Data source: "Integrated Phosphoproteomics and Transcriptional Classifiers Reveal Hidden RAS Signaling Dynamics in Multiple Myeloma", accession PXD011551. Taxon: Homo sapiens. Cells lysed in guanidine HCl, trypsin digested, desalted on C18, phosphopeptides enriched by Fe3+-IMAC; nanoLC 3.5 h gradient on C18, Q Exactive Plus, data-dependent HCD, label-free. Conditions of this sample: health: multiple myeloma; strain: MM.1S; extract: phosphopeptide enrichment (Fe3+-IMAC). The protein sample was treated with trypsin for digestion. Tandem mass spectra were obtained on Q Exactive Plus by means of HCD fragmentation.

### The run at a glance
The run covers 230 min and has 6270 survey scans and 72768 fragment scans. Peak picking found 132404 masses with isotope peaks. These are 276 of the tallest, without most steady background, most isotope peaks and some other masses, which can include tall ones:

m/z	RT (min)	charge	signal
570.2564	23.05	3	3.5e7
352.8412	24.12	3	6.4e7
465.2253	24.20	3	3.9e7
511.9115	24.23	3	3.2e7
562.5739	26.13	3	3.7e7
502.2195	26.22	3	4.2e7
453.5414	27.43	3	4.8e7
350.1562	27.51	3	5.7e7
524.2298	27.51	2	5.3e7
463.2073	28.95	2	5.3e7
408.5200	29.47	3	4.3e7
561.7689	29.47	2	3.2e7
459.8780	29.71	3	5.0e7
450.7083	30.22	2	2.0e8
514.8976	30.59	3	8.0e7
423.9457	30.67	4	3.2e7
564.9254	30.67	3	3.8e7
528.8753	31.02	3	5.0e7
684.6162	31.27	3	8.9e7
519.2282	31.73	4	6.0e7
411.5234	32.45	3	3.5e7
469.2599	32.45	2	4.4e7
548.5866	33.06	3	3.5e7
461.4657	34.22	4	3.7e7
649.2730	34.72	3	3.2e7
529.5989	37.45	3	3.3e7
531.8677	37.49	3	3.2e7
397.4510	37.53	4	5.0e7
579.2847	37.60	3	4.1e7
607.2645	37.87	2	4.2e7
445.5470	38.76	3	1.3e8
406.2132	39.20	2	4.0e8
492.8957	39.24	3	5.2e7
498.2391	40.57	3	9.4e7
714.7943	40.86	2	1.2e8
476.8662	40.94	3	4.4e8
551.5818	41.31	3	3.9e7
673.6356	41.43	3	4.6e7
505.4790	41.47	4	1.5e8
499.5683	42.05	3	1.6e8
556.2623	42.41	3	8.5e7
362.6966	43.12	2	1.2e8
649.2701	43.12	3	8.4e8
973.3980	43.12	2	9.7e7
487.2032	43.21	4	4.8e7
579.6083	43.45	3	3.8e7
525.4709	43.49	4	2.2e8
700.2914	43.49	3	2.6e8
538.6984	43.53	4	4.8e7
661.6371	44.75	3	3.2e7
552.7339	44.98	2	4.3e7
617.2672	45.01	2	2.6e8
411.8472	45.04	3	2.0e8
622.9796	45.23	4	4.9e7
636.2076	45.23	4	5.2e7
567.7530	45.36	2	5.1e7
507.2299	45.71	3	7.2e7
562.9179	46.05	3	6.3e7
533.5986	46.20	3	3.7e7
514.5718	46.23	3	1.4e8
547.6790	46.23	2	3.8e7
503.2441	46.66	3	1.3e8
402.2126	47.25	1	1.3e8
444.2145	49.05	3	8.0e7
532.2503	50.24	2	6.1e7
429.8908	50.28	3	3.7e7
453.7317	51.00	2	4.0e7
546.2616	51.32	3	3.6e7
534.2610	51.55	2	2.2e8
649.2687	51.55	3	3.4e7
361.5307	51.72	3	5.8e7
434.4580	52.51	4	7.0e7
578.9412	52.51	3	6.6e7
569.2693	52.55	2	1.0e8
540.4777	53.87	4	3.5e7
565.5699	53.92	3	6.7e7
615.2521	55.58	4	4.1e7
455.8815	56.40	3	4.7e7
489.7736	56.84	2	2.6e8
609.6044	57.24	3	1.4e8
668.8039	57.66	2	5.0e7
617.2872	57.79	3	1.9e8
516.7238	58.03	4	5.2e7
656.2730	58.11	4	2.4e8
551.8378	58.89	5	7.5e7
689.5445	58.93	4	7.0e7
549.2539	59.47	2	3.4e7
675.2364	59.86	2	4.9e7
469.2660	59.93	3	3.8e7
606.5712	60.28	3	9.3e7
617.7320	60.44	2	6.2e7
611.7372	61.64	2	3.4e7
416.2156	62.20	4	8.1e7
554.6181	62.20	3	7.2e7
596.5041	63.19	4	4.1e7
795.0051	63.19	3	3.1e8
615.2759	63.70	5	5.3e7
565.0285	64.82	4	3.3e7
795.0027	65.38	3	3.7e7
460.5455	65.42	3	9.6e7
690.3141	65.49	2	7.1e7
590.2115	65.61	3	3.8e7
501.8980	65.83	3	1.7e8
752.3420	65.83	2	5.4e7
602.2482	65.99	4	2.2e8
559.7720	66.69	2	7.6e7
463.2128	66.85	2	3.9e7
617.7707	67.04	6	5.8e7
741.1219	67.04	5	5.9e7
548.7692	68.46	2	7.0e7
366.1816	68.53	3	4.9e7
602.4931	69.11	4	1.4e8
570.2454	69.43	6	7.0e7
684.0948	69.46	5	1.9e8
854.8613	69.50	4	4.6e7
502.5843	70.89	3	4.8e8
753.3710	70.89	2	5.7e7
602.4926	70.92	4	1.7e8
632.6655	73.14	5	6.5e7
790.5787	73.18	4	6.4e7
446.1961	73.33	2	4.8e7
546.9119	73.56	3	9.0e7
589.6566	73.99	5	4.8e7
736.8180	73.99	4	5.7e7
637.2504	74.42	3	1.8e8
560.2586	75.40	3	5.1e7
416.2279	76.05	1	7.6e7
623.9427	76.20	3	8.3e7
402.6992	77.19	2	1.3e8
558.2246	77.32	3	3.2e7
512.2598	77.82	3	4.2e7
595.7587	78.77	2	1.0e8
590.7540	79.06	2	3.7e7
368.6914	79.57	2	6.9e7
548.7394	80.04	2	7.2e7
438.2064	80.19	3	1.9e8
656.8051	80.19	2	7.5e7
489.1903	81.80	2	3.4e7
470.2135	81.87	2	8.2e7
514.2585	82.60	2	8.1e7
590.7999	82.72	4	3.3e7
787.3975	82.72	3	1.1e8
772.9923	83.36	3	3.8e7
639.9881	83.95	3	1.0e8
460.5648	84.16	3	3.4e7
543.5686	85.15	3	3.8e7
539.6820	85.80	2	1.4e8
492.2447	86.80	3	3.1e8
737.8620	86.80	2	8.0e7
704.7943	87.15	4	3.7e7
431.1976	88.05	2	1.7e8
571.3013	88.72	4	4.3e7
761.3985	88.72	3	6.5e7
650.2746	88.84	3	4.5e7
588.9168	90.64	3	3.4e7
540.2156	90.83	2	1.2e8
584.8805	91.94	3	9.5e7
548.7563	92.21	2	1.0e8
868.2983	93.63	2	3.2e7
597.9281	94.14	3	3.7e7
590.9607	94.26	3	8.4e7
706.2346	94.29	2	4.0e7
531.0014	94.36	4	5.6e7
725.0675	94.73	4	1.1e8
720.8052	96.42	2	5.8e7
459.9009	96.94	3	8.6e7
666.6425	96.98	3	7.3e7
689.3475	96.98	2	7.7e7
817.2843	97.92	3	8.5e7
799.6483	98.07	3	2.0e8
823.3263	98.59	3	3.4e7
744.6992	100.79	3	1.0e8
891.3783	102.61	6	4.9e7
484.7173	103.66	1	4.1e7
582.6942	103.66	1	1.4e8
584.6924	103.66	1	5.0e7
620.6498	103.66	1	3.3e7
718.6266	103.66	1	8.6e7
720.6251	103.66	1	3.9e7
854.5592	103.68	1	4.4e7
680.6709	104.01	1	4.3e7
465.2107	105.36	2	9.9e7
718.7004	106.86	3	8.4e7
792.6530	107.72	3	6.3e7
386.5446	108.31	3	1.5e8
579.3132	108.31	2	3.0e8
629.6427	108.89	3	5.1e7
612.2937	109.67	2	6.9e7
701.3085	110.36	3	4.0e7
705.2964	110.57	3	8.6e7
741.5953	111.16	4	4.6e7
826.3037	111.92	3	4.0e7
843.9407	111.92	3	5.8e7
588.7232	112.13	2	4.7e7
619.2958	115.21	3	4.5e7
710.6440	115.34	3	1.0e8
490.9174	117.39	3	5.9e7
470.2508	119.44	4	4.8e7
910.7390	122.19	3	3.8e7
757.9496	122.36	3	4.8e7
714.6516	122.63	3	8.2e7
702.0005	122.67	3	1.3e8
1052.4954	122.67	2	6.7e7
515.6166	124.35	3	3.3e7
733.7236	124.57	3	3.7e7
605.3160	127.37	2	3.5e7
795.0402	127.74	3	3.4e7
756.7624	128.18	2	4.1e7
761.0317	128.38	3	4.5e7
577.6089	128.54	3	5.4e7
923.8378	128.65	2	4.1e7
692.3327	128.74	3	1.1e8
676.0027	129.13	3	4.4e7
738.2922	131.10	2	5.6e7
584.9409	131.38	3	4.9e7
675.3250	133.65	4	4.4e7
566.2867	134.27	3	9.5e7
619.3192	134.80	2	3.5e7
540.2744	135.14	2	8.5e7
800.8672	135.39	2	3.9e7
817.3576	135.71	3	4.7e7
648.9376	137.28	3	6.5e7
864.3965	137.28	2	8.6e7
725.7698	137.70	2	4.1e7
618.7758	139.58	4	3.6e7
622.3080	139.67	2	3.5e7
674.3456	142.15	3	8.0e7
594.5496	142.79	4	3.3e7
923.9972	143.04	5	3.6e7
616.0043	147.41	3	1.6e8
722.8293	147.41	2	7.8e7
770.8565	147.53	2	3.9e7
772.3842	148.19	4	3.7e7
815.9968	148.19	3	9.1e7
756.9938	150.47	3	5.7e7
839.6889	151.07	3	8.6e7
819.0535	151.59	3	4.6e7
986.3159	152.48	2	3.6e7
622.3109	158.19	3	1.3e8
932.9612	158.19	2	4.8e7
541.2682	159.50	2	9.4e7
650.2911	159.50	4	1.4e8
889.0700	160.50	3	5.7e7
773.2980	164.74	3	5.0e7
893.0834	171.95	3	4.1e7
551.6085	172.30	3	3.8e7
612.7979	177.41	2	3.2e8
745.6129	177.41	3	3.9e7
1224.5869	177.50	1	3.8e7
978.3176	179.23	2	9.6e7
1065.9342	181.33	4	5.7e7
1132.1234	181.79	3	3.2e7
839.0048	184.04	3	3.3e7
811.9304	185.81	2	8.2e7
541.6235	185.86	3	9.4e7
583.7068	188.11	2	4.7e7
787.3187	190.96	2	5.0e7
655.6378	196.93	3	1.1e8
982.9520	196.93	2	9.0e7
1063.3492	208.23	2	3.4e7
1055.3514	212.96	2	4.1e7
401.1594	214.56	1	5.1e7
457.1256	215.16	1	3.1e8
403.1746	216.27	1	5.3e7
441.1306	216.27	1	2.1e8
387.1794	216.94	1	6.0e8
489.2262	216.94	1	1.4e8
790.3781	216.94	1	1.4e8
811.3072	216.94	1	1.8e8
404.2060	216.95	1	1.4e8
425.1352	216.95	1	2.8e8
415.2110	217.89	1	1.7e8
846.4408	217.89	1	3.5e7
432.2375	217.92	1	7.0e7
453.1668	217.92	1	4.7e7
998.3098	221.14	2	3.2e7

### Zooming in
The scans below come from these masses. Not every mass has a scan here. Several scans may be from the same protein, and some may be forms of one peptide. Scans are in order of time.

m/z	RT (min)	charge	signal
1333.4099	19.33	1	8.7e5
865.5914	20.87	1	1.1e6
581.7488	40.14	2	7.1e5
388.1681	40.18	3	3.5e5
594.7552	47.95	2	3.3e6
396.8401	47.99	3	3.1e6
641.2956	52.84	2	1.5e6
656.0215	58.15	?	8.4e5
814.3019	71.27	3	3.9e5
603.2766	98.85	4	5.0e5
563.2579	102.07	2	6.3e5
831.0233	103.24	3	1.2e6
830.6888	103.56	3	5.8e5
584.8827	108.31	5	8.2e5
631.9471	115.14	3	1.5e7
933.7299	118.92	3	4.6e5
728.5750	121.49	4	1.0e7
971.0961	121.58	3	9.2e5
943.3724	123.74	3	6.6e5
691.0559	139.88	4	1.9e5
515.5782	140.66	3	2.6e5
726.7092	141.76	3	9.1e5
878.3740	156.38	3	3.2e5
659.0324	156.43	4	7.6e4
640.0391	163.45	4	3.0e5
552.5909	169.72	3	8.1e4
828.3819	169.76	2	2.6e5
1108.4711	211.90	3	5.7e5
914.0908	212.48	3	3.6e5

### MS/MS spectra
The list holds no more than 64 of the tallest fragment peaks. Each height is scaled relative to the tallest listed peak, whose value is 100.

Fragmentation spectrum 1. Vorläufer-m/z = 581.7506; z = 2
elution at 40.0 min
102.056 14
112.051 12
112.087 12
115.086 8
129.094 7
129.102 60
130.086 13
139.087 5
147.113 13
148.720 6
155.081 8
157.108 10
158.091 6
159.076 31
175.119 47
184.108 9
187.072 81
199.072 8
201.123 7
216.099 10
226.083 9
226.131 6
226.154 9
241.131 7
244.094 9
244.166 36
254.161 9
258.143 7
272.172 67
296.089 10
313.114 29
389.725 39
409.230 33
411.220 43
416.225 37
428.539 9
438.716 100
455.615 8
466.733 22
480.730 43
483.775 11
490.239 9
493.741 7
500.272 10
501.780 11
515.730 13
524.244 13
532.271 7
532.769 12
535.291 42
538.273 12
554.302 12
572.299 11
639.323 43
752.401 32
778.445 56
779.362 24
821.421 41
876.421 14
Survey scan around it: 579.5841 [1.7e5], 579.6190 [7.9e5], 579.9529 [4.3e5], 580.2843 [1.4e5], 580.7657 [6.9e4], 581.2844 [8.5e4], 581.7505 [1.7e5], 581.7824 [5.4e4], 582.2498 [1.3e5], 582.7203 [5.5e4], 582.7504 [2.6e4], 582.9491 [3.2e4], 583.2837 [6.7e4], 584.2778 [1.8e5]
Ions assigned: y1 = 175.119, y2 = 272.172, y3 = 409.230, y4 = 538.273, y5 = 639.323, y6 = 752.401, b2 = 244.094, y1-H2O = 157.108, y1-NH3 = 158.091, y2-H2O = 254.161, y7-H3PO4 = 821.421, y7-H3PO4^2 = 411.220, y8-H2O^2 = 515.730, b2-H2O = 226.083, b3-H3PO4 = 313.114, a2 = 216.099, precursor-H3PO4^2 = 532.769, immonium E = 102.056, immonium R-NH3 = 112.087
Interpretation: NES[Phospho]LTEHPR (99%)

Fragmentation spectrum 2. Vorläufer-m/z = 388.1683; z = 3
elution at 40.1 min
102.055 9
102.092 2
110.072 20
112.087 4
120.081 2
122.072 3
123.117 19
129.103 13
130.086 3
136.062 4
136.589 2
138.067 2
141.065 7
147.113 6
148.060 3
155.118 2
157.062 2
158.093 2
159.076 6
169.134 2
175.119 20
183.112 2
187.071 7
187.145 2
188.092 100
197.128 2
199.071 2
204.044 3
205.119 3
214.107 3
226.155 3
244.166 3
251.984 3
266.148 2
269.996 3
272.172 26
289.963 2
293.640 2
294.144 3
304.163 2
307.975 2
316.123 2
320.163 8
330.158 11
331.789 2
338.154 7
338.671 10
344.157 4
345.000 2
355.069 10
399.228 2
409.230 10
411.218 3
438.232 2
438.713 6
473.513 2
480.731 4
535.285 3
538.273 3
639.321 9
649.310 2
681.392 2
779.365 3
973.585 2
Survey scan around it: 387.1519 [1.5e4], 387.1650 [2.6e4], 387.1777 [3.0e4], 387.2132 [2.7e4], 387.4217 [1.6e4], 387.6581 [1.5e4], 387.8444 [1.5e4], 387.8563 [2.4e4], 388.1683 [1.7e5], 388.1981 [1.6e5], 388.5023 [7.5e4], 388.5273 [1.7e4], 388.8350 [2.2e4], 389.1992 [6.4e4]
The same neutral mass as scan 1, in a different charge state and at about the same time. The peaks in common include that scan's y1, y2, y3, y4 and y5.
Ions assigned: y1 = 175.119, y2 = 272.172, y2^2 = 136.589, y3 = 409.230, y3^2 = 205.119, y4 = 538.273, y5 = 639.321, y5^2 = 320.163, y1-NH3 = 158.093, y7-H3PO4^2 = 411.218, immonium E = 102.055, immonium H = 110.072, immonium R-NH3 = 112.087
Interpretation: NES[Phospho]LTEHPR (99%)

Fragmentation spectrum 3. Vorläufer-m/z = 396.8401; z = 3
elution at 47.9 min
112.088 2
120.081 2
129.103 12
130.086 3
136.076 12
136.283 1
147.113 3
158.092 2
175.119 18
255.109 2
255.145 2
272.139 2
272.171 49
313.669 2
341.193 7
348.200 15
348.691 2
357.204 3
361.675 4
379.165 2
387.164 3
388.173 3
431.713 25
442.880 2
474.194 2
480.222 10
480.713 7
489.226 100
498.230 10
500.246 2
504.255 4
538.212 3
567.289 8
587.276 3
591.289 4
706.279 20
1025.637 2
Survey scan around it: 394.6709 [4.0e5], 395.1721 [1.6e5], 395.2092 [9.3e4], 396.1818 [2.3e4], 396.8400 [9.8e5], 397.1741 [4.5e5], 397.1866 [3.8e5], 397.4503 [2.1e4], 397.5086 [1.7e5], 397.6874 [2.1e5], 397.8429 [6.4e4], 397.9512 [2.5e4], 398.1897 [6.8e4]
Ions assigned: y1 = 175.119, y2 = 272.171, y8^2 = 538.212, b4 = 500.246, b5 = 587.276, y1-NH3 = 158.092, y2-NH3 = 255.145, y3-H3PO4 = 341.193, y4-H3PO4 = 504.255, y5-H3PO4 = 591.289, y7-H3PO4^2 = 431.713, y8-H3PO4^2 = 489.226, int DRD = 387.164, int DRDS = 474.194, immonium R-NH3 = 112.088, immonium Y = 136.076
Interpretation: IDRDSYS[Phospho]PR (99%)

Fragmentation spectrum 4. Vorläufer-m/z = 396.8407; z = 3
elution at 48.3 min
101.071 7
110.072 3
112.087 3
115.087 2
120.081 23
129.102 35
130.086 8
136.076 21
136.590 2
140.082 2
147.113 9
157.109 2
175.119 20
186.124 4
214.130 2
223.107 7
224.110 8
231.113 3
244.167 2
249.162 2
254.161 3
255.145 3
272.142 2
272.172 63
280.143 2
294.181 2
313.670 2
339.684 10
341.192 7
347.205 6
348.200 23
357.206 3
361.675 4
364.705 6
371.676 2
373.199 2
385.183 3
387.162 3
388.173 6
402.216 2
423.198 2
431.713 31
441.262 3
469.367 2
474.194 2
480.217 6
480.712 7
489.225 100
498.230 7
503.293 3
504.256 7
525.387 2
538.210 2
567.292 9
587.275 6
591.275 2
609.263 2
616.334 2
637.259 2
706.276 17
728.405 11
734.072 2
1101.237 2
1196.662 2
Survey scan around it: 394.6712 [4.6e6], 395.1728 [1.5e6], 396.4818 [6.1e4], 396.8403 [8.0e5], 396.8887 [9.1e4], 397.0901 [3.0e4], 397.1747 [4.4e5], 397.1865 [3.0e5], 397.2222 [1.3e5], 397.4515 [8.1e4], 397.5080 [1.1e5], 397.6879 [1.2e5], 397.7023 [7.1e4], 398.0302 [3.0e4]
Same precursor as scan 3 and at about the same time. Recurring here: scan 3's b5, y1, y2 and y8^2.
Ions assigned: y1 = 175.119, y2 = 272.172, y2^2 = 136.590, y8^2 = 538.210, b5 = 587.275, y1-H2O = 157.109, y2-H2O = 254.161, y2-NH3 = 255.145, y3-H3PO4 = 341.192, y4-H3PO4 = 504.256, y7-H3PO4^2 = 431.713, y8-H3PO4^2 = 489.225, int DRD = 387.162, int DRDS = 474.194, immonium R-NH3 = 112.087, immonium Y = 136.076
Interpretation: IDRDSYS[Phospho]PR (95%)

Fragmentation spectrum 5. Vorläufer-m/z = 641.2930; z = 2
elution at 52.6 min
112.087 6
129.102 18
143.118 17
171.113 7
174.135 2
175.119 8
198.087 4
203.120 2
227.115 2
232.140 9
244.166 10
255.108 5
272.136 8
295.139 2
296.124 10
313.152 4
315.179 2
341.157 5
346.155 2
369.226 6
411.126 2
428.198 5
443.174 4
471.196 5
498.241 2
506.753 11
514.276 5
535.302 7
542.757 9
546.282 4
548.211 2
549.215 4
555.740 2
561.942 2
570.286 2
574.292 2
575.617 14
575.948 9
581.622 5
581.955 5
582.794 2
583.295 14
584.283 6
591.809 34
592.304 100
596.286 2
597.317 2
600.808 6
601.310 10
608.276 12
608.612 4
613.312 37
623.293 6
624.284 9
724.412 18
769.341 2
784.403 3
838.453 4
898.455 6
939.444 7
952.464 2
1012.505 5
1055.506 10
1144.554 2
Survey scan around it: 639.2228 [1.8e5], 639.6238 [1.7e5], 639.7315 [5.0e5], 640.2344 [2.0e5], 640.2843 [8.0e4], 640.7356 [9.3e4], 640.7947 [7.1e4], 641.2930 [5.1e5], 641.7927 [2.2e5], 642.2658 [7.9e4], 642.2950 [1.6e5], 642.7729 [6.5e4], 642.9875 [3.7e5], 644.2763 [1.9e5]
Ions assigned: y1 = 175.119, y2 = 232.140, b3 = 346.155, y3-H3PO4 = 315.179, y5-H3PO4 = 514.276, y7-H3PO4 = 724.412, y8-H3PO4 = 838.453, y10-H3PO4 = 1055.506, b4-NH3 = 443.174, b9-H3PO4 = 952.464, precursor-H3PO4^2 = 592.304, immonium R-NH3 = 112.087
Interpretation: KGC[Carbamidomethyl]NPLAQT[Phospho]GR (99%)

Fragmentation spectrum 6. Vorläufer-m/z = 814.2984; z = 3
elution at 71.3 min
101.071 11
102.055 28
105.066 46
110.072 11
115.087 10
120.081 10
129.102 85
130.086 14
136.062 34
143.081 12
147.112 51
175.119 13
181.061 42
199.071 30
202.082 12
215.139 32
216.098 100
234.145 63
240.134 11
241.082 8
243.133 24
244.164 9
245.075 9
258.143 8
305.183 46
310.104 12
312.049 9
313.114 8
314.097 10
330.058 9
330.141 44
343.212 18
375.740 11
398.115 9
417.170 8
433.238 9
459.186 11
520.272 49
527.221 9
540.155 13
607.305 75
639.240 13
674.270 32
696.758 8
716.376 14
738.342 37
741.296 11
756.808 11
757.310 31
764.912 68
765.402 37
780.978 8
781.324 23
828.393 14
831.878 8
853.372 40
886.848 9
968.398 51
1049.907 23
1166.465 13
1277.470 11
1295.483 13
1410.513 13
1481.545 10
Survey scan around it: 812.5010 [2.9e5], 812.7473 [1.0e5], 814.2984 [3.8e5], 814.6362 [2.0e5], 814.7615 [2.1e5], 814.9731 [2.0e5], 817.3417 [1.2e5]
Ions assigned: y1 = 147.112, y2 = 234.145, y3 = 305.183, y4 = 433.238, y5 = 520.272, y6 = 607.305, y7 = 738.342, y8 = 853.372, y9 = 968.398, b2 = 216.098, b3 = 330.141, b4 = 417.170, b6 = 674.270, y1-H2O = 129.102, y1-NH3 = 130.086, y11-H3PO4 = 1166.465, y13-H3PO4 = 1410.513, y14-H3PO4^2 = 741.296, b2-NH3 = 199.071, b3-NH3 = 313.114, b5-H2O = 527.221, int NS = 202.082, int DE = 245.075, int NSQE = 459.186, immonium Q = 101.071, immonium E = 102.055
Interpretation: SQNSQESTADES[Phospho]EDDMSSQASK (75%); alternatively SQNSQES[Phospho]TADESEDDMSSQASK (10%); alternatively SQNSQEST[Phospho]ADESEDDMSSQASK (5%)
The peaks do not settle the modification site.

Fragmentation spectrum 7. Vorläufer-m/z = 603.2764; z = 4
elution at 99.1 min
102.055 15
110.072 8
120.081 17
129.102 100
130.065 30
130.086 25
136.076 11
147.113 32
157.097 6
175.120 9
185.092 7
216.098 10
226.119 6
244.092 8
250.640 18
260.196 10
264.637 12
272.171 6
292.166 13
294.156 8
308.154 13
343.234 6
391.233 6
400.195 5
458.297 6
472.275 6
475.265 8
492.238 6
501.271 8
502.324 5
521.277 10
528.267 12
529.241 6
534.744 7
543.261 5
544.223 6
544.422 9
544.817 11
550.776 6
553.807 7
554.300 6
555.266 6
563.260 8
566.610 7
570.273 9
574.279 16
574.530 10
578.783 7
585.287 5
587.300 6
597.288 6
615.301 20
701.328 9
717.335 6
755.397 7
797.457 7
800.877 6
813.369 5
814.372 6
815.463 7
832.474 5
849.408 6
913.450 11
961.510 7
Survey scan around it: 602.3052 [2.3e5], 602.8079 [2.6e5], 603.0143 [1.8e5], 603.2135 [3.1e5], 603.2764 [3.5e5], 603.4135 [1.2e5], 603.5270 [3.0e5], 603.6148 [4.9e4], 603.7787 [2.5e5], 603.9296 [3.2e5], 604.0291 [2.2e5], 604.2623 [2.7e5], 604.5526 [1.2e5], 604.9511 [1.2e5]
Ions assigned: y1 = 147.113, y4 = 501.271, y6 = 717.335, b4 = 528.267, b4^2 = 264.637, b5 = 615.301, b5^2 = 308.154, b7^2 = 400.195, y1-H2O = 129.102, y1-NH3 = 130.086, y5-NH3 = 585.287, y14-H3PO4^2 = 800.877, y15-H3PO4^2 = 849.408, b5-H2O = 597.288, b9-H3PO4^2 = 492.238, a5 = 587.300, precursor-H3PO4^4 = 578.783, immonium E = 102.055, immonium H = 110.072, immonium F = 120.081
Interpretation: SRFHSPST[Phospho]TWSPNKDTPQEK (30%); alternatively SRFHSPSTT[Phospho]WSPNKDTPQEK (25%); alternatively SRFHSPSTTWS[Phospho]PNKDTPQEK (20%); alternatively SRFHSPS[Phospho]TTWSPNKDTPQEK (10%)
The peaks do not settle the modification site.

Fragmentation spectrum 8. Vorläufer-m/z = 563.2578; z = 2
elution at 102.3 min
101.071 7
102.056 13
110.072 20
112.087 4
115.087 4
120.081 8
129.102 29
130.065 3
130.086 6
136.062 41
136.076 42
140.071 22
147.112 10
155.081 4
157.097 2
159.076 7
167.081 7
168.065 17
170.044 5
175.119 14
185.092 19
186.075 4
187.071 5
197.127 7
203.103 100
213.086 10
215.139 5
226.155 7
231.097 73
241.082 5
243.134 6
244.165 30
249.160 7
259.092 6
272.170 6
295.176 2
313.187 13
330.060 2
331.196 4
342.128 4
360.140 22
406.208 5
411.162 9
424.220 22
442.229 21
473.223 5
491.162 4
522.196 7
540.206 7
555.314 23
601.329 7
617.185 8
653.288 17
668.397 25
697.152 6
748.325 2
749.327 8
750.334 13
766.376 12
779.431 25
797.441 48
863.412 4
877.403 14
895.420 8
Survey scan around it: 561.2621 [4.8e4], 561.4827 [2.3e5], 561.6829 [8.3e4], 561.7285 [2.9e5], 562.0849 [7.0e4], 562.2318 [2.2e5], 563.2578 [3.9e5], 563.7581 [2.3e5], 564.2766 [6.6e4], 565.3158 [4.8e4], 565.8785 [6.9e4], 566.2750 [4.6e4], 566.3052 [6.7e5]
Ions assigned: y1 = 147.112, y2 = 244.165, y3 = 411.162, y4 = 540.206, y5 = 653.288, y6 = 766.376, y7 = 895.420, b2 = 231.097, b3 = 360.140, b4 = 473.223, y1-H2O = 129.102, y1-NH3 = 130.086, y2-H2O = 226.155, y3-H3PO4 = 313.187, y4-H3PO4 = 442.229, y4-H2O = 522.196, y5-H3PO4 = 555.314, y6-H3PO4 = 668.397, y7-H3PO4 = 797.441, y7-H2O = 877.403, b2-H2O = 213.086, b3-H2O = 342.128, a2 = 203.103, int EL-CO = 215.139, int EE-H2O = 241.082, int EL = 243.134, int EE = 259.092, immonium E = 102.056
Interpretation: TEELIES[Phospho]PK (99%)

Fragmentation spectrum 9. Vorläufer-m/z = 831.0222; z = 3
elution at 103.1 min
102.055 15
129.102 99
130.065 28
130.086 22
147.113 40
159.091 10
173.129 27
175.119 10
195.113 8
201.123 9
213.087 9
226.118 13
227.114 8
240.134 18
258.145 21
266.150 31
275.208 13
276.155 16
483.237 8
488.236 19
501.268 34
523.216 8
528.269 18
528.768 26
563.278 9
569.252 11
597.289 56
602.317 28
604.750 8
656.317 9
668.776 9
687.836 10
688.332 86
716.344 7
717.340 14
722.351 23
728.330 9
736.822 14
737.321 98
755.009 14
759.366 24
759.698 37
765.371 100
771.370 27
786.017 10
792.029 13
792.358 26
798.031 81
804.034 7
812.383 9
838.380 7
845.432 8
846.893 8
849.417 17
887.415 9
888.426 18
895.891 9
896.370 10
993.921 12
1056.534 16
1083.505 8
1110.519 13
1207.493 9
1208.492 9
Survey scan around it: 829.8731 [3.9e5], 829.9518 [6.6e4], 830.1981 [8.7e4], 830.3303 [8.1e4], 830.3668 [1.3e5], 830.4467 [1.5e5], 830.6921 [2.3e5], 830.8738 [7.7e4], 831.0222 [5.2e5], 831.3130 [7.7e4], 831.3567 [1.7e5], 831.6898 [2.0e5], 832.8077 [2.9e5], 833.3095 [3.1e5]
Ions assigned: y1 = 147.113, y2 = 276.155, y4 = 501.268, y5 = 602.317, y6 = 717.340, y7 = 845.432, y9 = 1056.534, y9^2 = 528.768, b4 = 528.269, y1-H2O = 129.102, y1-NH3 = 130.086, y2-H2O = 258.145, y10-H3PO4^2 = 563.278, y11-H3PO4^2 = 656.317, y15-H3PO4^2 = 849.417, b2-NH3 = 227.114, b5-H3PO4 = 597.289, b11-H3PO4^2 = 668.776, b14-H3PO4^2 = 838.380, b15-H3PO4^2 = 895.891, precursor-H3PO4^3 = 798.031, immonium E = 102.055, immonium W = 159.091
Interpretation: SRFHS[Phospho]PSTTWS[Phospho]PNKDTPQEK with an M+1 precursor (95%)

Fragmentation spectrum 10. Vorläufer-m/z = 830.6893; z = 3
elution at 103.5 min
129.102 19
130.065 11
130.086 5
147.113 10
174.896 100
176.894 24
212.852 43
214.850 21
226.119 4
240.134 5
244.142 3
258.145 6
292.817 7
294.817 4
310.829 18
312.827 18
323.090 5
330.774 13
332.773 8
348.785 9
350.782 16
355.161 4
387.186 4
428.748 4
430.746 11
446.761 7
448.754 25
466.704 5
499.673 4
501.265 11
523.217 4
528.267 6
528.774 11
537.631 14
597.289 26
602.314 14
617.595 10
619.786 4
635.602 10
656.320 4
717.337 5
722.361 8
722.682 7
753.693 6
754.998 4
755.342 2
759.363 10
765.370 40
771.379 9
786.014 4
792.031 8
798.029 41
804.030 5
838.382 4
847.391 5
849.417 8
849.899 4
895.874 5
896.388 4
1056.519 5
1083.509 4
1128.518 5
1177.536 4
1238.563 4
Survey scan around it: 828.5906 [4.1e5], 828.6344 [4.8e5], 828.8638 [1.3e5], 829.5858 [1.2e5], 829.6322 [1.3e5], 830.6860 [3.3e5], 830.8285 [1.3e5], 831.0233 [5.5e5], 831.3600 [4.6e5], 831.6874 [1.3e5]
Ions assigned: y1 = 147.113, y4 = 501.265, y5 = 602.314, y6 = 717.337, y9 = 1056.519, y9^2 = 528.774, b2 = 244.142, b4 = 528.267, y1-H2O = 129.102, y1-NH3 = 130.086, y2-H2O = 258.145, y3-NH3 = 387.186, y11-H3PO4^2 = 656.320, y15-H3PO4^2 = 849.417, b5-H3PO4 = 597.289, b14-H3PO4^2 = 838.382, b15-H3PO4^2 = 895.874, precursor-H3PO4^3 = 798.029, int PQE = 355.161
Interpretation: SRFHS[Phospho]PSTTWS[Phospho]PNKDTPQEK (85%)

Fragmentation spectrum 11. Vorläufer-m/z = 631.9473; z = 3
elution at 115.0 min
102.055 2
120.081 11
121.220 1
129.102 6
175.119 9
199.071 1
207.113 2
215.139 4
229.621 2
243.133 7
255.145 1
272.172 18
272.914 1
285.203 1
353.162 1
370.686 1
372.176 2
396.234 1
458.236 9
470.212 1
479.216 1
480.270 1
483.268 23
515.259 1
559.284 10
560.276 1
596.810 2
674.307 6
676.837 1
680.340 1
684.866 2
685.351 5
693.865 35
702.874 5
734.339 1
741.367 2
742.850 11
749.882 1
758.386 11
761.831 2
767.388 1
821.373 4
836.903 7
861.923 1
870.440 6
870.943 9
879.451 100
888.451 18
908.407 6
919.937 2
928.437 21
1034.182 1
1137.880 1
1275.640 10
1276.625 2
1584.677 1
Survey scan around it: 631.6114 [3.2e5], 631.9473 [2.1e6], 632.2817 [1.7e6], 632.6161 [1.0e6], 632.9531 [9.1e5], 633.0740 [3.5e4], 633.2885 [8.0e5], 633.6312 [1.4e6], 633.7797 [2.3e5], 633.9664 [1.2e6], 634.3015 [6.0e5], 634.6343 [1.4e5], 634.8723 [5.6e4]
Ions assigned: y1 = 175.119, y4 = 458.236, y4^2 = 229.621, y5 = 559.284, y6 = 674.307, y7 = 821.373, y8 = 908.407, b2 = 285.203, b4-H3PO4 = 483.268, b6-H3PO4^2 = 370.686, immonium E = 102.055, immonium F = 120.081
Interpretation: RKS[Phospho]EQEFSFDTPADR with an M+1 precursor (90%)

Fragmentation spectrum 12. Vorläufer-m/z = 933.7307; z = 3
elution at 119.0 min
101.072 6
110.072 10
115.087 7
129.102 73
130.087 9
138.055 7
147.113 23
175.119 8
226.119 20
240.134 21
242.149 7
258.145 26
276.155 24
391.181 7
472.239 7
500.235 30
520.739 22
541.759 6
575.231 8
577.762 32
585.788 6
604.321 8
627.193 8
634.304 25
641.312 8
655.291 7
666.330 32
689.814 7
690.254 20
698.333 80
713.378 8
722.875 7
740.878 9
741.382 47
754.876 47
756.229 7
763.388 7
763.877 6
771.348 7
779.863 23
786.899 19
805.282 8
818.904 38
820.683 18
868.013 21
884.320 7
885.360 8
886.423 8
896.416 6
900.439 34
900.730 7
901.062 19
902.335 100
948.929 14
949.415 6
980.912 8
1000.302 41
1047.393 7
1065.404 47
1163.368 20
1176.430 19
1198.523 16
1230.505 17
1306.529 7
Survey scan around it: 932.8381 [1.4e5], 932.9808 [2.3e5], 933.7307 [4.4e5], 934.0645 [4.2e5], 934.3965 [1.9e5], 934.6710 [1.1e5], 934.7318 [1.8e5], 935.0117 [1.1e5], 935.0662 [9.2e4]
Ions assigned: y1 = 147.113, y2 = 276.155, y3 = 391.181, y8 = 1000.302, y9 = 1163.368, b3 = 242.149, b6 = 604.321, b7 = 741.382, b10^2 = 541.759, b12^2 = 641.312, b13^2 = 698.333, b14^2 = 754.876, b15^2 = 818.904, b16^2 = 900.439, y1-H2O = 129.102, y1-NH3 = 130.087, y2-H2O = 258.145, y5-H3PO4 = 575.231, y6-H3PO4 = 690.254, y7-H3PO4 = 805.282, y8-H3PO4 = 902.335, y9-H3PO4 = 1065.404, y11-H3PO4 = 1306.529, y17-H3PO4^2 = 980.912, b13-NH3^2 = 689.814, a2 = 101.072, precursor-H3PO4^3 = 901.062, int PQ = 226.119, int PQHH = 500.235, int PPM[Oxidation]AQN = 655.291, immonium H = 110.072
Interpretation: AGIPQHHPPM[Oxidation]AQNLQYPDDS[Phospho]DDEK (99%)

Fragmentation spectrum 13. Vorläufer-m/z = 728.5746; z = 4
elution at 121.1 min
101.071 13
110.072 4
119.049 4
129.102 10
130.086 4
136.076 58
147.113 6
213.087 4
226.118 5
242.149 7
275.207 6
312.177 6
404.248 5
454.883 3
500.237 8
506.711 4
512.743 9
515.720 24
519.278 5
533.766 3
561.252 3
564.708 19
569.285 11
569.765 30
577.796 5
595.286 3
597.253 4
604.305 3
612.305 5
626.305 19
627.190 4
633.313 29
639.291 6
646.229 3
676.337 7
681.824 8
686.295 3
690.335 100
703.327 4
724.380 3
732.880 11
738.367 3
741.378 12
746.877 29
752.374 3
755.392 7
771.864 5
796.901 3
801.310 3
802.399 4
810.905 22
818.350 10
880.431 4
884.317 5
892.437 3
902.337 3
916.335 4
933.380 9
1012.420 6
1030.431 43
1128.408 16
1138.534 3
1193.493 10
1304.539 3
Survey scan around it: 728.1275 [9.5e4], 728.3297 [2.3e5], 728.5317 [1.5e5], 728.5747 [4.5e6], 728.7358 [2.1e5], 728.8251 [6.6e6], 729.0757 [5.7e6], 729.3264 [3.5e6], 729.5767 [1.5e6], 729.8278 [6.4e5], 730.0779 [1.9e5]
Relative to scan 12, this peptide measures about 112.10 Da heavier. The peaks in common include that scan's b3, b7 and y1.
Ions assigned: y1 = 147.113, y2 = 275.207, y3 = 404.248, y4 = 519.278, y6 = 801.310, y7 = 916.335, y9 = 1128.408, y9^2 = 564.708, b3 = 242.149, b7 = 741.378, b10^2 = 533.766, b11^2 = 569.285, b12^2 = 633.313, b13^2 = 690.335, b14^2 = 746.877, b15^2 = 810.905, b16^2 = 892.437, y1-H2O = 129.102, y1-NH3 = 130.086, y6-H3PO4 = 703.327, y7-H3PO4 = 818.350, y8-H3PO4 = 933.380, y9-H3PO4 = 1030.431, y9-H3PO4^2 = 515.720, y10-H3PO4 = 1193.493, y10-H3PO4^2 = 597.253, b13-NH3^2 = 681.824, b14-NH3^2 = 738.367, b15-NH3^2 = 802.399, a2 = 101.071, int PD = 213.087, int PQ = 226.118, int PQHH = 500.237, int PPMAQN = 639.291, immonium H = 110.072, immonium Y = 136.076
Interpretation: AGIPQHHPPMAQNLQYPDDS[Phospho]DDEKK (99%)

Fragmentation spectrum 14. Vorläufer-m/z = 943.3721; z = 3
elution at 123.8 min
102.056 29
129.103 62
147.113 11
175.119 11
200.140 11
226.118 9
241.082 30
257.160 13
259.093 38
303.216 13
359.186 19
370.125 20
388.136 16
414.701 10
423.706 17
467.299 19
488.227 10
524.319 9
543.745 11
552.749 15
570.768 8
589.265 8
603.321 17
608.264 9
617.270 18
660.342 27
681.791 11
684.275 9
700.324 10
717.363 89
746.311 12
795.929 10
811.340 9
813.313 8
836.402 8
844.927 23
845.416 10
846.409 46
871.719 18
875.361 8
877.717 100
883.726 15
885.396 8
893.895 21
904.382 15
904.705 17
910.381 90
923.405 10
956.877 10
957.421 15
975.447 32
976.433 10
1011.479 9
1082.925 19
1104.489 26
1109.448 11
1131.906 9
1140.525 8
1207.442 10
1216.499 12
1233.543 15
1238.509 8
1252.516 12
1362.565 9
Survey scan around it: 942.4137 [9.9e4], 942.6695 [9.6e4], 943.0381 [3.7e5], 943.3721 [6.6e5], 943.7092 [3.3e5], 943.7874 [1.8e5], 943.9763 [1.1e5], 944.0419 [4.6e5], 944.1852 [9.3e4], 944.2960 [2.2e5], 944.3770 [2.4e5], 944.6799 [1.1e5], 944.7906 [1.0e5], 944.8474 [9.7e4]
Ions assigned: y1 = 147.113, y2 = 303.216, y6 = 603.321, y7 = 660.342, y8 = 717.363, y8^2 = 359.186, y9 = 846.409, y9^2 = 423.706, y10 = 975.447, y10^2 = 488.227, y11 = 1104.489, y11^2 = 552.749, y12 = 1233.543, y12^2 = 617.270, y13 = 1362.565, y13^2 = 681.791, y14^2 = 746.311, y16^2 = 875.361, b2 = 200.140, b3 = 257.160, b5 = 467.299, b6 = 524.319, b11 = 1207.442, y1-H2O = 129.103, y9-H2O^2 = 414.701, y11-H2O^2 = 543.745, y12-NH3 = 1216.499, y12-H2O^2 = 608.264, b12-H3PO4 = 1238.509, b13-H3PO4^2 = 684.275, b15-H3PO4^2 = 813.313, precursor-H3PO4^3 = 910.381, int AGP = 226.118, int EE-H2O = 241.082, int EE = 259.093, int EEE-H2O = 370.125, int EEE = 388.136, immonium E = 102.056
Interpretation: KAGPLGGS[Phospho]S[Phospho]YEEEEEEEEGGGGGERK with an M+1 precursor (85%); alternatively KAGPLGGS[Phospho]SY[Phospho]EEEEEEEEGGGGGERK with an M+1 precursor (5%); alternatively KAGPLGGSS[Phospho]Y[Phospho]EEEEEEEEGGGGGERK with an M+1 precursor (5%)
The peaks do not settle the modification site.

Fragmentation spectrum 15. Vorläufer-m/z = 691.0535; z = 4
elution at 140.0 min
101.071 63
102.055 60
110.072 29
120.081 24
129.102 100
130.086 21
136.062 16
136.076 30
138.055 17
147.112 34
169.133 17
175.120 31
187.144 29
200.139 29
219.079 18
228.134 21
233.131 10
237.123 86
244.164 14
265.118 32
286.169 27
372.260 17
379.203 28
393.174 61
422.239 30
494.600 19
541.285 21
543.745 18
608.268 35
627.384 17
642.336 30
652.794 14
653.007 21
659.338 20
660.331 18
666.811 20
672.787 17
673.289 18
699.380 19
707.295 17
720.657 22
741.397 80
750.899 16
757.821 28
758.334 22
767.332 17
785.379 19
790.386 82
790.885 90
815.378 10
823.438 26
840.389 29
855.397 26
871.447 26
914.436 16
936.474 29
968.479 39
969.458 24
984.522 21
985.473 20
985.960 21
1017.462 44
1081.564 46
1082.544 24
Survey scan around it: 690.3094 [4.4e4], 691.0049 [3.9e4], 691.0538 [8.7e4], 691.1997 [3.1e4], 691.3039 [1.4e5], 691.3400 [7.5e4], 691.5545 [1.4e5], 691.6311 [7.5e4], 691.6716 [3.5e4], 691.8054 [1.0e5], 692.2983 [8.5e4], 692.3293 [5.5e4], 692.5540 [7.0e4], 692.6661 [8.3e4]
Ions assigned: y1 = 147.112, y3 = 372.260, y7 = 840.389, b8 = 914.436, b10^2 = 543.745, b11^2 = 608.268, b12^2 = 672.787, y1-H2O = 129.102, y1-NH3 = 130.086, y6-H3PO4 = 627.384, y8-H3PO4 = 871.447, y12-H3PO4^2 = 660.331, b13-H2O^2 = 707.295, b14-H2O^2 = 757.821, immonium E = 102.055, immonium H = 110.072, immonium F = 120.081, b12^2 13C = 673.289
Interpretation: SKDHFGLEGDEESTM[Oxidation]LEDSVS[Phospho]PKK (80%); alternatively SKDHFGLEGDEESTM[Oxidation]LEDS[Phospho]VSPKK (10%)
The peaks do not settle the modification site.

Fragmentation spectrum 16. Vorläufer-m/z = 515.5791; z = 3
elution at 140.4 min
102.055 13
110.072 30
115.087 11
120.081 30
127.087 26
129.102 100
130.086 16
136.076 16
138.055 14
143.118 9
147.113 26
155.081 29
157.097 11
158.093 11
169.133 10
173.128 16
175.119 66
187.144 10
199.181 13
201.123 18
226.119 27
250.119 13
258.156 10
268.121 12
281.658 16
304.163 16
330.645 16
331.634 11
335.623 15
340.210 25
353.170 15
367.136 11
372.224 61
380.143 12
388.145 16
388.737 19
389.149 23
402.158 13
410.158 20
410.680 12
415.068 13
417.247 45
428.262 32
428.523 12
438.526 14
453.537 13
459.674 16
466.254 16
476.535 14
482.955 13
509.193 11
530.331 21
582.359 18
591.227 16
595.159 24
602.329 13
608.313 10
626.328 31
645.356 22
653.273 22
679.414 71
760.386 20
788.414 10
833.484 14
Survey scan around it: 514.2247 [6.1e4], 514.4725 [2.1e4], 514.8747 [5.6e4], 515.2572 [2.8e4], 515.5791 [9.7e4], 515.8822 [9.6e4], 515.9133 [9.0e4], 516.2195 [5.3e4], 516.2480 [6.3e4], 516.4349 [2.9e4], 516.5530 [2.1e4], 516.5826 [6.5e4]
Ions assigned: y1 = 147.113, y3 = 372.224, y5 = 582.359, y6 = 679.414, y6^2 = 340.210, y7^2 = 388.737, y8 = 833.484, y8^2 = 417.247, b3 = 415.068, y1-H2O = 129.102, y1-NH3 = 130.086, b5-H2O = 595.159
Interpretation: C[Carbamidomethyl]SS[Phospho]PTVGPPPLPQK (65%); alternatively C[Carbamidomethyl]S[Phospho]SPTVGPPPLPQK (30%)
The peaks do not settle the modification site.

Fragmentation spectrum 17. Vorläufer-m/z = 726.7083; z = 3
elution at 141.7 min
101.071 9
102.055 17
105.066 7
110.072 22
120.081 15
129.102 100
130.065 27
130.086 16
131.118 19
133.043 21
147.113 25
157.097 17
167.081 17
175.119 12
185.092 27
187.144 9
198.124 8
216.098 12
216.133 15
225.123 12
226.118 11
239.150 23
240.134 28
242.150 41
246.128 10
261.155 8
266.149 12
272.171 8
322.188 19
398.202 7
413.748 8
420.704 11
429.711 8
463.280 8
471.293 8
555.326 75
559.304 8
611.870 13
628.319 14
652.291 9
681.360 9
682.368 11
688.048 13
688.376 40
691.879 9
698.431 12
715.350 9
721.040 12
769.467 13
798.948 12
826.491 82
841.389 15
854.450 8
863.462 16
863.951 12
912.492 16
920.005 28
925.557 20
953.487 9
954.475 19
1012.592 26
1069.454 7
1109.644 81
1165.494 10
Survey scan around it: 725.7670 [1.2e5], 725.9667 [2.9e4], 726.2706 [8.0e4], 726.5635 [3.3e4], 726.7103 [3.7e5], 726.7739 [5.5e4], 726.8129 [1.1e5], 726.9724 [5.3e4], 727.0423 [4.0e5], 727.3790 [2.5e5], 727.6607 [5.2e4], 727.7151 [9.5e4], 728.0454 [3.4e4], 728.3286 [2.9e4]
Ions assigned: y1 = 147.113, y4 = 471.293, y6 = 698.431, y7 = 769.467, y8 = 826.491, y8^2 = 413.748, y9 = 925.557, y9^2 = 463.280, y10 = 1012.592, y11 = 1109.644, y11^2 = 555.326, y12^2 = 611.870, y13^2 = 691.879, y15^2 = 798.948, y1-H2O = 129.102, y1-NH3 = 130.086, y18-H3PO4^2 = 912.492, b2-H2O = 239.150, b2-NH3 = 240.134, b2-H2O^2 = 120.081, b4-NH3 = 398.202, b8-H3PO4^2 = 429.711, a1 = 101.071, int VG = 157.097, int PS-H2O = 167.081, int PS = 185.092, int PQ-CO = 198.124, int KS = 216.133, int PQ = 226.118, immonium C(cam) = 133.043
Interpretation: QKSAS[Phospho]TLC[Carbamidomethyl]LPSVGAARPQVK (80%); alternatively QKS[Phospho]ASTLC[Carbamidomethyl]LPSVGAARPQVK (15%)
The peaks do not settle the modification site.

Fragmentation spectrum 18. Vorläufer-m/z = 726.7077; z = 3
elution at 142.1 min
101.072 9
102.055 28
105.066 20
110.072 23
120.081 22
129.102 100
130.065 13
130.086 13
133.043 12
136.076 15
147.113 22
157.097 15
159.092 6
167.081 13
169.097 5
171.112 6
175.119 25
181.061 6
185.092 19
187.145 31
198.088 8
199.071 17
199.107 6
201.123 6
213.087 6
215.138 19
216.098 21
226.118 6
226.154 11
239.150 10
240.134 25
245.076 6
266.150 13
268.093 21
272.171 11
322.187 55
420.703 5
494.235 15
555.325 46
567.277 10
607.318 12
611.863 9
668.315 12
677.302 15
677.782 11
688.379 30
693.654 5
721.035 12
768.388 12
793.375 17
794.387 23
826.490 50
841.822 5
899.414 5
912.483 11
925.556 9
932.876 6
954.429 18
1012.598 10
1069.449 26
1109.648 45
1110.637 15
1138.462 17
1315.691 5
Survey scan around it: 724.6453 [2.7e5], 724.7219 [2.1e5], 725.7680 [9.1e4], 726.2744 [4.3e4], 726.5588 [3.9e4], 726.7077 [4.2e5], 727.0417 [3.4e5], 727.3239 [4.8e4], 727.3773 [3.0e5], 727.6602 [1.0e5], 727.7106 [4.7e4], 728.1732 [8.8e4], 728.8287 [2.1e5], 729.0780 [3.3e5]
Ions assigned: y1 = 147.113, y8 = 826.490, y9 = 925.556, y10 = 1012.598, y11 = 1109.648, y11^2 = 555.325, y12^2 = 611.863, y1-H2O = 129.102, y1-NH3 = 130.086, b2-H2O = 239.150, b2-NH3 = 240.134, b2-H2O^2 = 120.081, a1 = 101.072, precursor-NH3^3 = 721.035, immonium C(cam) = 133.043
Interpretation: QKS[Phospho]ASTLC[Carbamidomethyl]LPSVGAARPQVK (40%); alternatively QKSAS[Phospho]TLC[Carbamidomethyl]LPSVGAARPQVK (35%); alternatively QKSAST[Phospho]LC[Carbamidomethyl]LPSVGAARPQVK (15%)
The peaks do not settle the modification site.

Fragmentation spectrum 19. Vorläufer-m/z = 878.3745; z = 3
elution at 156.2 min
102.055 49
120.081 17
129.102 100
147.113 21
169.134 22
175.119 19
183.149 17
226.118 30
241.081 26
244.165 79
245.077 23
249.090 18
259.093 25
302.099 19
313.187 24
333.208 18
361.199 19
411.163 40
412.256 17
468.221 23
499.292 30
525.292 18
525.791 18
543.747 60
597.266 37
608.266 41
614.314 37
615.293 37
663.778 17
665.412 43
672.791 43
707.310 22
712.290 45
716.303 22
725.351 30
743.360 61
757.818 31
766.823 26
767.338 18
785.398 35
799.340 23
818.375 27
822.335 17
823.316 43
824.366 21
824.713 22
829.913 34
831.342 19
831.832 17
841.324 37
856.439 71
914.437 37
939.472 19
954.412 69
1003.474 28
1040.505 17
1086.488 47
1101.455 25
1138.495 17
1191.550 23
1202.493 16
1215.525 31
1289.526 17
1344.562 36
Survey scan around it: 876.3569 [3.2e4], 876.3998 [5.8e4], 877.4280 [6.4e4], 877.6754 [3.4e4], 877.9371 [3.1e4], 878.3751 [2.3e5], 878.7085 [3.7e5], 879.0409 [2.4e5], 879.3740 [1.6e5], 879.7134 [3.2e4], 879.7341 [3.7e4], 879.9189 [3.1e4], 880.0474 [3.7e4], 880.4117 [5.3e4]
Ions assigned: y1 = 147.113, y2 = 244.165, y3 = 411.163, y5 = 597.266, y6 = 712.290, y7 = 841.324, y8 = 954.412, y9 = 1101.455, y10 = 1202.493, y11 = 1289.526, y14^2 = 831.832, b4 = 468.221, b5 = 615.293, b7 = 785.398, b8 = 914.437, b10 = 1086.488, b10^2 = 543.747, b11 = 1215.525, b11^2 = 608.266, b12 = 1344.562, b12^2 = 672.791, b13^2 = 716.303, b14^2 = 766.823, y1-H2O = 129.102, y3-H3PO4 = 313.187, y4-H3PO4 = 412.256, y5-H3PO4 = 499.292, y6-H3PO4 = 614.314, y7-H3PO4 = 743.360, y7-H2O = 823.316, y8-H3PO4 = 856.439, y9-H3PO4 = 1003.474, y10-CH4SO = 1138.495, y11-H3PO4 = 1191.550, b12-H2O^2 = 663.778, b13-H2O^2 = 707.310, b14-H2O^2 = 757.818, b15-H2O^2 = 831.342, int EE-H2O = 241.081, int DE = 245.077, int TM[Oxidation] = 249.090, int EE = 259.093, int EGD = 302.099, immonium E = 102.055, immonium F = 120.081
Interpretation: SKDHFGLEGDEESTM[Oxidation]LEDSVS[Phospho]PK (99%)

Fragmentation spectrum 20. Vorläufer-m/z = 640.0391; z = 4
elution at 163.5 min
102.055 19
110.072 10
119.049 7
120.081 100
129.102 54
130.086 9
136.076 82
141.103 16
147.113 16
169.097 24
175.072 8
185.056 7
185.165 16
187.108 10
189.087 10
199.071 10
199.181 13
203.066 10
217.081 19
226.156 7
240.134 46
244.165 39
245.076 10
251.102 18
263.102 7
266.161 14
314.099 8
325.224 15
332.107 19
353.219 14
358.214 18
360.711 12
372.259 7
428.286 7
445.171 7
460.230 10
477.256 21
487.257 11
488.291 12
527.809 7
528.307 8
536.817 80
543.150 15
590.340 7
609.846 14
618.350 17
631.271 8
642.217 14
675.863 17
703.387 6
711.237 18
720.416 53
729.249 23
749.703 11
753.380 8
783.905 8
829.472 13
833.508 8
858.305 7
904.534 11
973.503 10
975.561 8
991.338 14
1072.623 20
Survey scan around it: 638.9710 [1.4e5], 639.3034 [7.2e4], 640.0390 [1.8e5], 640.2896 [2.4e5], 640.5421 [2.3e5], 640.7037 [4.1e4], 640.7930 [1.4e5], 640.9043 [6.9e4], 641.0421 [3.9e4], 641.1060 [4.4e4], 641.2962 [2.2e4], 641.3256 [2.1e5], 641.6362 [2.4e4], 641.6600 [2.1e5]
Ions assigned: y1 = 147.113, y2 = 244.165, y3 = 372.259, y6 = 720.416, y6^2 = 360.711, y8 = 904.534, y9^2 = 488.291, y10 = 1072.623, y10^2 = 536.817, y10^3 = 358.214, y11^2 = 618.350, y12^2 = 675.863, y14^2 = 783.905, b5 = 642.217, b6 = 729.249, b8 = 991.338, y1-H2O = 129.102, y1-NH3 = 130.086, y2-H2O = 226.156, y6-NH3 = 703.387, y10-NH3^2 = 528.307, b6-H3PO4 = 631.271, b6-H2O = 711.237, b7-H2O = 858.305, int PA-CO = 141.103, int PA = 169.097, int DS-CO = 175.072, int DS-H2O = 185.056, int SE-CO = 189.087, int SE-H2O = 199.071, int DS = 203.066, int SE = 217.081, int PAA = 240.134, int ED = 245.076, int FD = 263.102, int HK = 266.161, int DSE-H2O = 314.099, int DSE = 332.107, int PAAL = 353.219, int PNHK = 477.256, int PS[Phospho]YD = 543.150, immonium E = 102.055, immonium H = 110.072, immonium F = 120.081, immonium Y = 136.076
Interpretation: VPS[Phospho]YDSFDSEDYPAALPNHKPK (60%); alternatively VPSY[Phospho]DSFDSEDYPAALPNHKPK (35%)
The peaks do not settle the modification site.

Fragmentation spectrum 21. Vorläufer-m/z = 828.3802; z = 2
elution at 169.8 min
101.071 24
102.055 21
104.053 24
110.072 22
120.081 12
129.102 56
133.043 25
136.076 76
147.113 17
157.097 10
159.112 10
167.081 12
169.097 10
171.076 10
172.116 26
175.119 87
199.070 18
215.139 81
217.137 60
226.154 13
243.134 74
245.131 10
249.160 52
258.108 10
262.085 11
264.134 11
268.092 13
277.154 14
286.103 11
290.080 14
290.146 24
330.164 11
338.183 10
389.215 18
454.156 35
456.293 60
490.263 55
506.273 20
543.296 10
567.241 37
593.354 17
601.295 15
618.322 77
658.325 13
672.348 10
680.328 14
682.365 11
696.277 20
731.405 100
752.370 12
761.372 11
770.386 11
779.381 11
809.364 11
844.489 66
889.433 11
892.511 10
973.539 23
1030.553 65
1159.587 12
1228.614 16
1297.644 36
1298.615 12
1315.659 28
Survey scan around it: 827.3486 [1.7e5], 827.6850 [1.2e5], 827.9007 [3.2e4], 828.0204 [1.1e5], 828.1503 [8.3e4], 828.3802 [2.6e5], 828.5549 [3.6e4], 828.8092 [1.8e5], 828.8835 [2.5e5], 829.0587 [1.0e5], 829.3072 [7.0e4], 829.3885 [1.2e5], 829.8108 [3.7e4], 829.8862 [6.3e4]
Ions assigned: y1 = 175.119, y2 = 290.146, y3 = 389.215, y4 = 490.263, y5 = 618.322, y6 = 731.405, y7 = 844.489, y8 = 973.539, y9 = 1030.553, y10 = 1159.587, b2 = 243.134, b3 = 330.164, y5-NH3 = 601.295, y11-H3PO4 = 1228.614, y12-H3PO4 = 1315.659, y12-H3PO4^2 = 658.325, a2 = 215.139, immonium Q = 101.071, immonium E = 102.055
Interpretation: LESS[Phospho]EGEIIQTVDR (95%)

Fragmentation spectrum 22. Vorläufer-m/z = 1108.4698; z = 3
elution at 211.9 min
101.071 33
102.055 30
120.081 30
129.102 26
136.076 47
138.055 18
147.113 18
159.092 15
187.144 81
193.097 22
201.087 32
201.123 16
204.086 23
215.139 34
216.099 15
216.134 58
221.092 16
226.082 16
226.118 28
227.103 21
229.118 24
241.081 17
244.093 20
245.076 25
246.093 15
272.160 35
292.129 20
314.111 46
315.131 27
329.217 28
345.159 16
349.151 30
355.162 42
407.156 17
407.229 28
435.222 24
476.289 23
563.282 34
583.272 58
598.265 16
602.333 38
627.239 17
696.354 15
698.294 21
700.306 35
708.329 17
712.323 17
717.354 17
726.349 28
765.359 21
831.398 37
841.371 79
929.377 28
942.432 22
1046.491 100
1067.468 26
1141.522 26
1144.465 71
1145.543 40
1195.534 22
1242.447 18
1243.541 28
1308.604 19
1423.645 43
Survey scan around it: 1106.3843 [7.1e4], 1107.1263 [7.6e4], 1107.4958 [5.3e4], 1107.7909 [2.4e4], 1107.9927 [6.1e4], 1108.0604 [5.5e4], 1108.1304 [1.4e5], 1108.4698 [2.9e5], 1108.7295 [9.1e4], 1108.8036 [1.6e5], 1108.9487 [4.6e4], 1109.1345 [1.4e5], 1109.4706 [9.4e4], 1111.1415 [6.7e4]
Ions assigned: y1 = 147.113, y2 = 314.111, y10 = 1242.447, b2 = 215.139, b3 = 272.160, b4 = 435.222, b5 = 563.282, b6 = 726.349, b7 = 841.371, b9 = 1067.468, b10 = 1195.534, b11 = 1308.604, b12 = 1423.645, y1-H2O = 129.102, y2-H3PO4 = 216.134, y3-H3PO4 = 329.217, y4-H3PO4 = 476.289, y6-H3PO4 = 700.306, y8-H3PO4 = 929.377, y10-H3PO4 = 1144.465, y11-H3PO4 = 1243.541, b6-H2O = 708.329, a2 = 187.144, a4 = 407.229, int GY-CO = 193.097, int AE = 201.087, int LD-CO = 201.123, int SQ = 216.099, int GY = 221.092, int EN-H2O = 226.082, int PE = 227.103, int LD = 229.118, int EN = 244.093, int YQ = 292.129, int AEN = 315.131, int NMV = 345.159, int GYQ = 349.151, int PEQ = 355.162, int QYD = 407.156, int PEQLD = 583.272, int PEQLDL = 696.354, immonium Q = 101.071, immonium E = 102.055, immonium F = 120.081, immonium Y = 136.076
Interpretation: TLGYQYDPEQLDLAENMVSQNDGS[Phospho]FIS[Phospho]K with an M+1 precursor (95%); alternatively TLGYQYDPEQLDLAEN[Deamidated]MVSQNDGS[Phospho]FIS[Phospho]K (5%)
The extra dalton could be deamidation or an isotope peak.

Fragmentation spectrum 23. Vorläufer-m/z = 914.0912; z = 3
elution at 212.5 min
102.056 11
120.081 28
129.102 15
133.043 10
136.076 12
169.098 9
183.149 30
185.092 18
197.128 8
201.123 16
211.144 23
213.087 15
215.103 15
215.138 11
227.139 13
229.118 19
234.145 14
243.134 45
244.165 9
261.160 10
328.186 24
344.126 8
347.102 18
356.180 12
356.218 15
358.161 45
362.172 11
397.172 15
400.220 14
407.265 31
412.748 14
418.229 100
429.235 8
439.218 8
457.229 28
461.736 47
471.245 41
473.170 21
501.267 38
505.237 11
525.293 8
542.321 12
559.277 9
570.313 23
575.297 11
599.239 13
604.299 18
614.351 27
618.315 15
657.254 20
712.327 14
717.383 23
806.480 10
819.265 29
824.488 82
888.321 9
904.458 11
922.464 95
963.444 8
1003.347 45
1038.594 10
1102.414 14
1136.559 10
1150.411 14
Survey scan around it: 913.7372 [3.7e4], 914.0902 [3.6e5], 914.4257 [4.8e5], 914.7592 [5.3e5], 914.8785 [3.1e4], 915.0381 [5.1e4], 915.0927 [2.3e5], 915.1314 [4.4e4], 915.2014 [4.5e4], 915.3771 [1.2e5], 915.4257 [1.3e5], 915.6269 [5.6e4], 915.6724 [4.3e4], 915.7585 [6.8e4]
Ions assigned: y2 = 234.145, y4 = 418.229, y5 = 599.239, y6 = 712.327, y8 = 922.464, y8^2 = 461.736, y10 = 1136.559, y11^2 = 604.299, b2 = 215.103, b3 = 328.186, b4 = 457.229, b5 = 570.313, b6 = 717.383, y1-H2O = 129.102, y4-H2O = 400.220, y5-H3PO4 = 501.267, y6-H3PO4 = 614.351, y8-H3PO4 = 824.488, y8-H2O = 904.458, y8-H3PO4^2 = 412.748, y18-H3PO4^2 = 963.444, b4-H2O = 439.218, a4 = 429.235, a5 = 542.321, int PL-CO = 183.149, int PS = 185.092, int VP = 197.128, int DL-CO = 201.123, int PL = 211.144, int PD = 213.087, int LE-CO = 215.138, int DL = 229.118, int LE = 243.134, int LF = 261.160, int PDM = 344.126, int C[Carbamidomethyl]AD = 347.102, int LEL = 356.218, int DLE = 358.161, int PSPD = 397.172, int DLEL = 471.245, int PDME = 473.170, int PSPDME = 657.254, immonium E = 102.056, immonium F = 120.081, immonium C(cam) = 133.043
Interpretation: VDLELFPSPDMEC[Carbamidomethyl]ADVPLLT[Phospho]PSSK (95%)

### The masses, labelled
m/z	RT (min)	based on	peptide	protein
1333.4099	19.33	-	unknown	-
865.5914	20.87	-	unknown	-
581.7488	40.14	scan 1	NES[Phospho]LTEHPR	SCAF11
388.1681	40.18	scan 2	NES[Phospho]LTEHPR	SCAF11
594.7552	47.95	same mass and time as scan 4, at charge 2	IDRDSYS[Phospho]PR	SCAF11
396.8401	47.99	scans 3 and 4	IDRDSYS[Phospho]PR	SCAF11
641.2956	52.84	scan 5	KGC[Carbamidomethyl]NPLAQT[Phospho]GR	RHPN2
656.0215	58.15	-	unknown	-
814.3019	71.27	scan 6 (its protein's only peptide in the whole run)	SQNSQESTADES[Phospho]EDDMSSQASK (site uncertain)	FANCD2 (rests on one peptide)
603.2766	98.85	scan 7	SRFHSPST[Phospho]TWSPNKDTPQEK (site uncertain)	SCAF11
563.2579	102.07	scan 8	TEELIES[Phospho]PK	SCAF11
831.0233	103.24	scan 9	SRFHS[Phospho]PSTTWS[Phospho]PNKDTPQEK with an M+1 precursor	SCAF11
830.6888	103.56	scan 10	SRFHS[Phospho]PSTTWS[Phospho]PNKDTPQEK	SCAF11
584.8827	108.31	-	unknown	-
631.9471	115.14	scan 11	RKS[Phospho]EQEFSFDTPADR with an M+1 precursor	SCAF11
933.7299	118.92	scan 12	AGIPQHHPPM[Oxidation]AQNLQYPDDS[Phospho]DDEK	NECTIN1
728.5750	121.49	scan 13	AGIPQHHPPMAQNLQYPDDS[Phospho]DDEKK	NECTIN1
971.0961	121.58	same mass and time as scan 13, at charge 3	AGIPQHHPPMAQNLQYPDDS[Phospho]DDEKK	NECTIN1
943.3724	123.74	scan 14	KAGPLGGS[Phospho]S[Phospho]YEEEEEEEEGGGGGERK with an M+1 precursor (site uncertain)	NECTIN1
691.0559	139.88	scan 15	SKDHFGLEGDEESTM[Oxidation]LEDSVS[Phospho]PKK (site uncertain)	TLN1 (or a close relative)
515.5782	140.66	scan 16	C[Carbamidomethyl]SS[Phospho]PTVGPPPLPQK (site uncertain)	PPFIBP2
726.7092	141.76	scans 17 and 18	QKSAS[Phospho]TLC[Carbamidomethyl]LPSVGAARPQVK (site uncertain)	RHPN2 (or a close relative)
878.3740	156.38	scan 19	SKDHFGLEGDEESTM[Oxidation]LEDSVS[Phospho]PK	TLN1 (or a close relative)
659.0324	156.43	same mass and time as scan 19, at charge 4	SKDHFGLEGDEESTM[Oxidation]LEDSVS[Phospho]PK	TLN1 (or a close relative)
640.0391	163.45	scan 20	VPS[Phospho]YDSFDSEDYPAALPNHKPK (site uncertain)	ETS1
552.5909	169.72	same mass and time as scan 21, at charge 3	LESS[Phospho]EGEIIQTVDR	SCAF11
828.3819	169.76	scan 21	LESS[Phospho]EGEIIQTVDR	SCAF11
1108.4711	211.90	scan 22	TLGYQYDPEQLDLAENMVSQNDGS[Phospho]FIS[Phospho]K with an M+1 precursor	NECTIN1
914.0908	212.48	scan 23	VDLELFPSPDMEC[Carbamidomethyl]ADVPLLT[Phospho]PSSK	ETS1

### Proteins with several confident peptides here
- Scans 1, 2, 3, 4, 7, 8, 9, 10, 11 and 21: 6 peptides of Protein SCAF11 (SCAF11, Q99590). These scans cover residues 602-624, 685-693, 792-811, 957-965 and 1125-1139 of its 1463 residues.
- Scans 5, 17 and 18: 2 peptides of Rhophilin-2 (RHPN2, Q8IUC4). These scans cover residues 23-33 and 650-669 of its 686 residues. 1 of the peptides could also come from a close relative.
- Scans 12, 13, 14 and 22: 4 peptides of Nectin-1 (NECTIN1, Q15223). These scans cover residues 403-452 and 485-512 of its 517 residues.
- Scans 15 and 19: 2 peptides of Isoform 2 of Talin-1 (TLN1, Q9Y490-2). These scans cover residues 405-428 of its 2558 residues. Each could also come from a close relative.
- Scans 20 and 23: 2 peptides of Protein C-ets-1 (ETS1, P14921). These scans cover residues 19-42 and 280-301 of its 441 residues.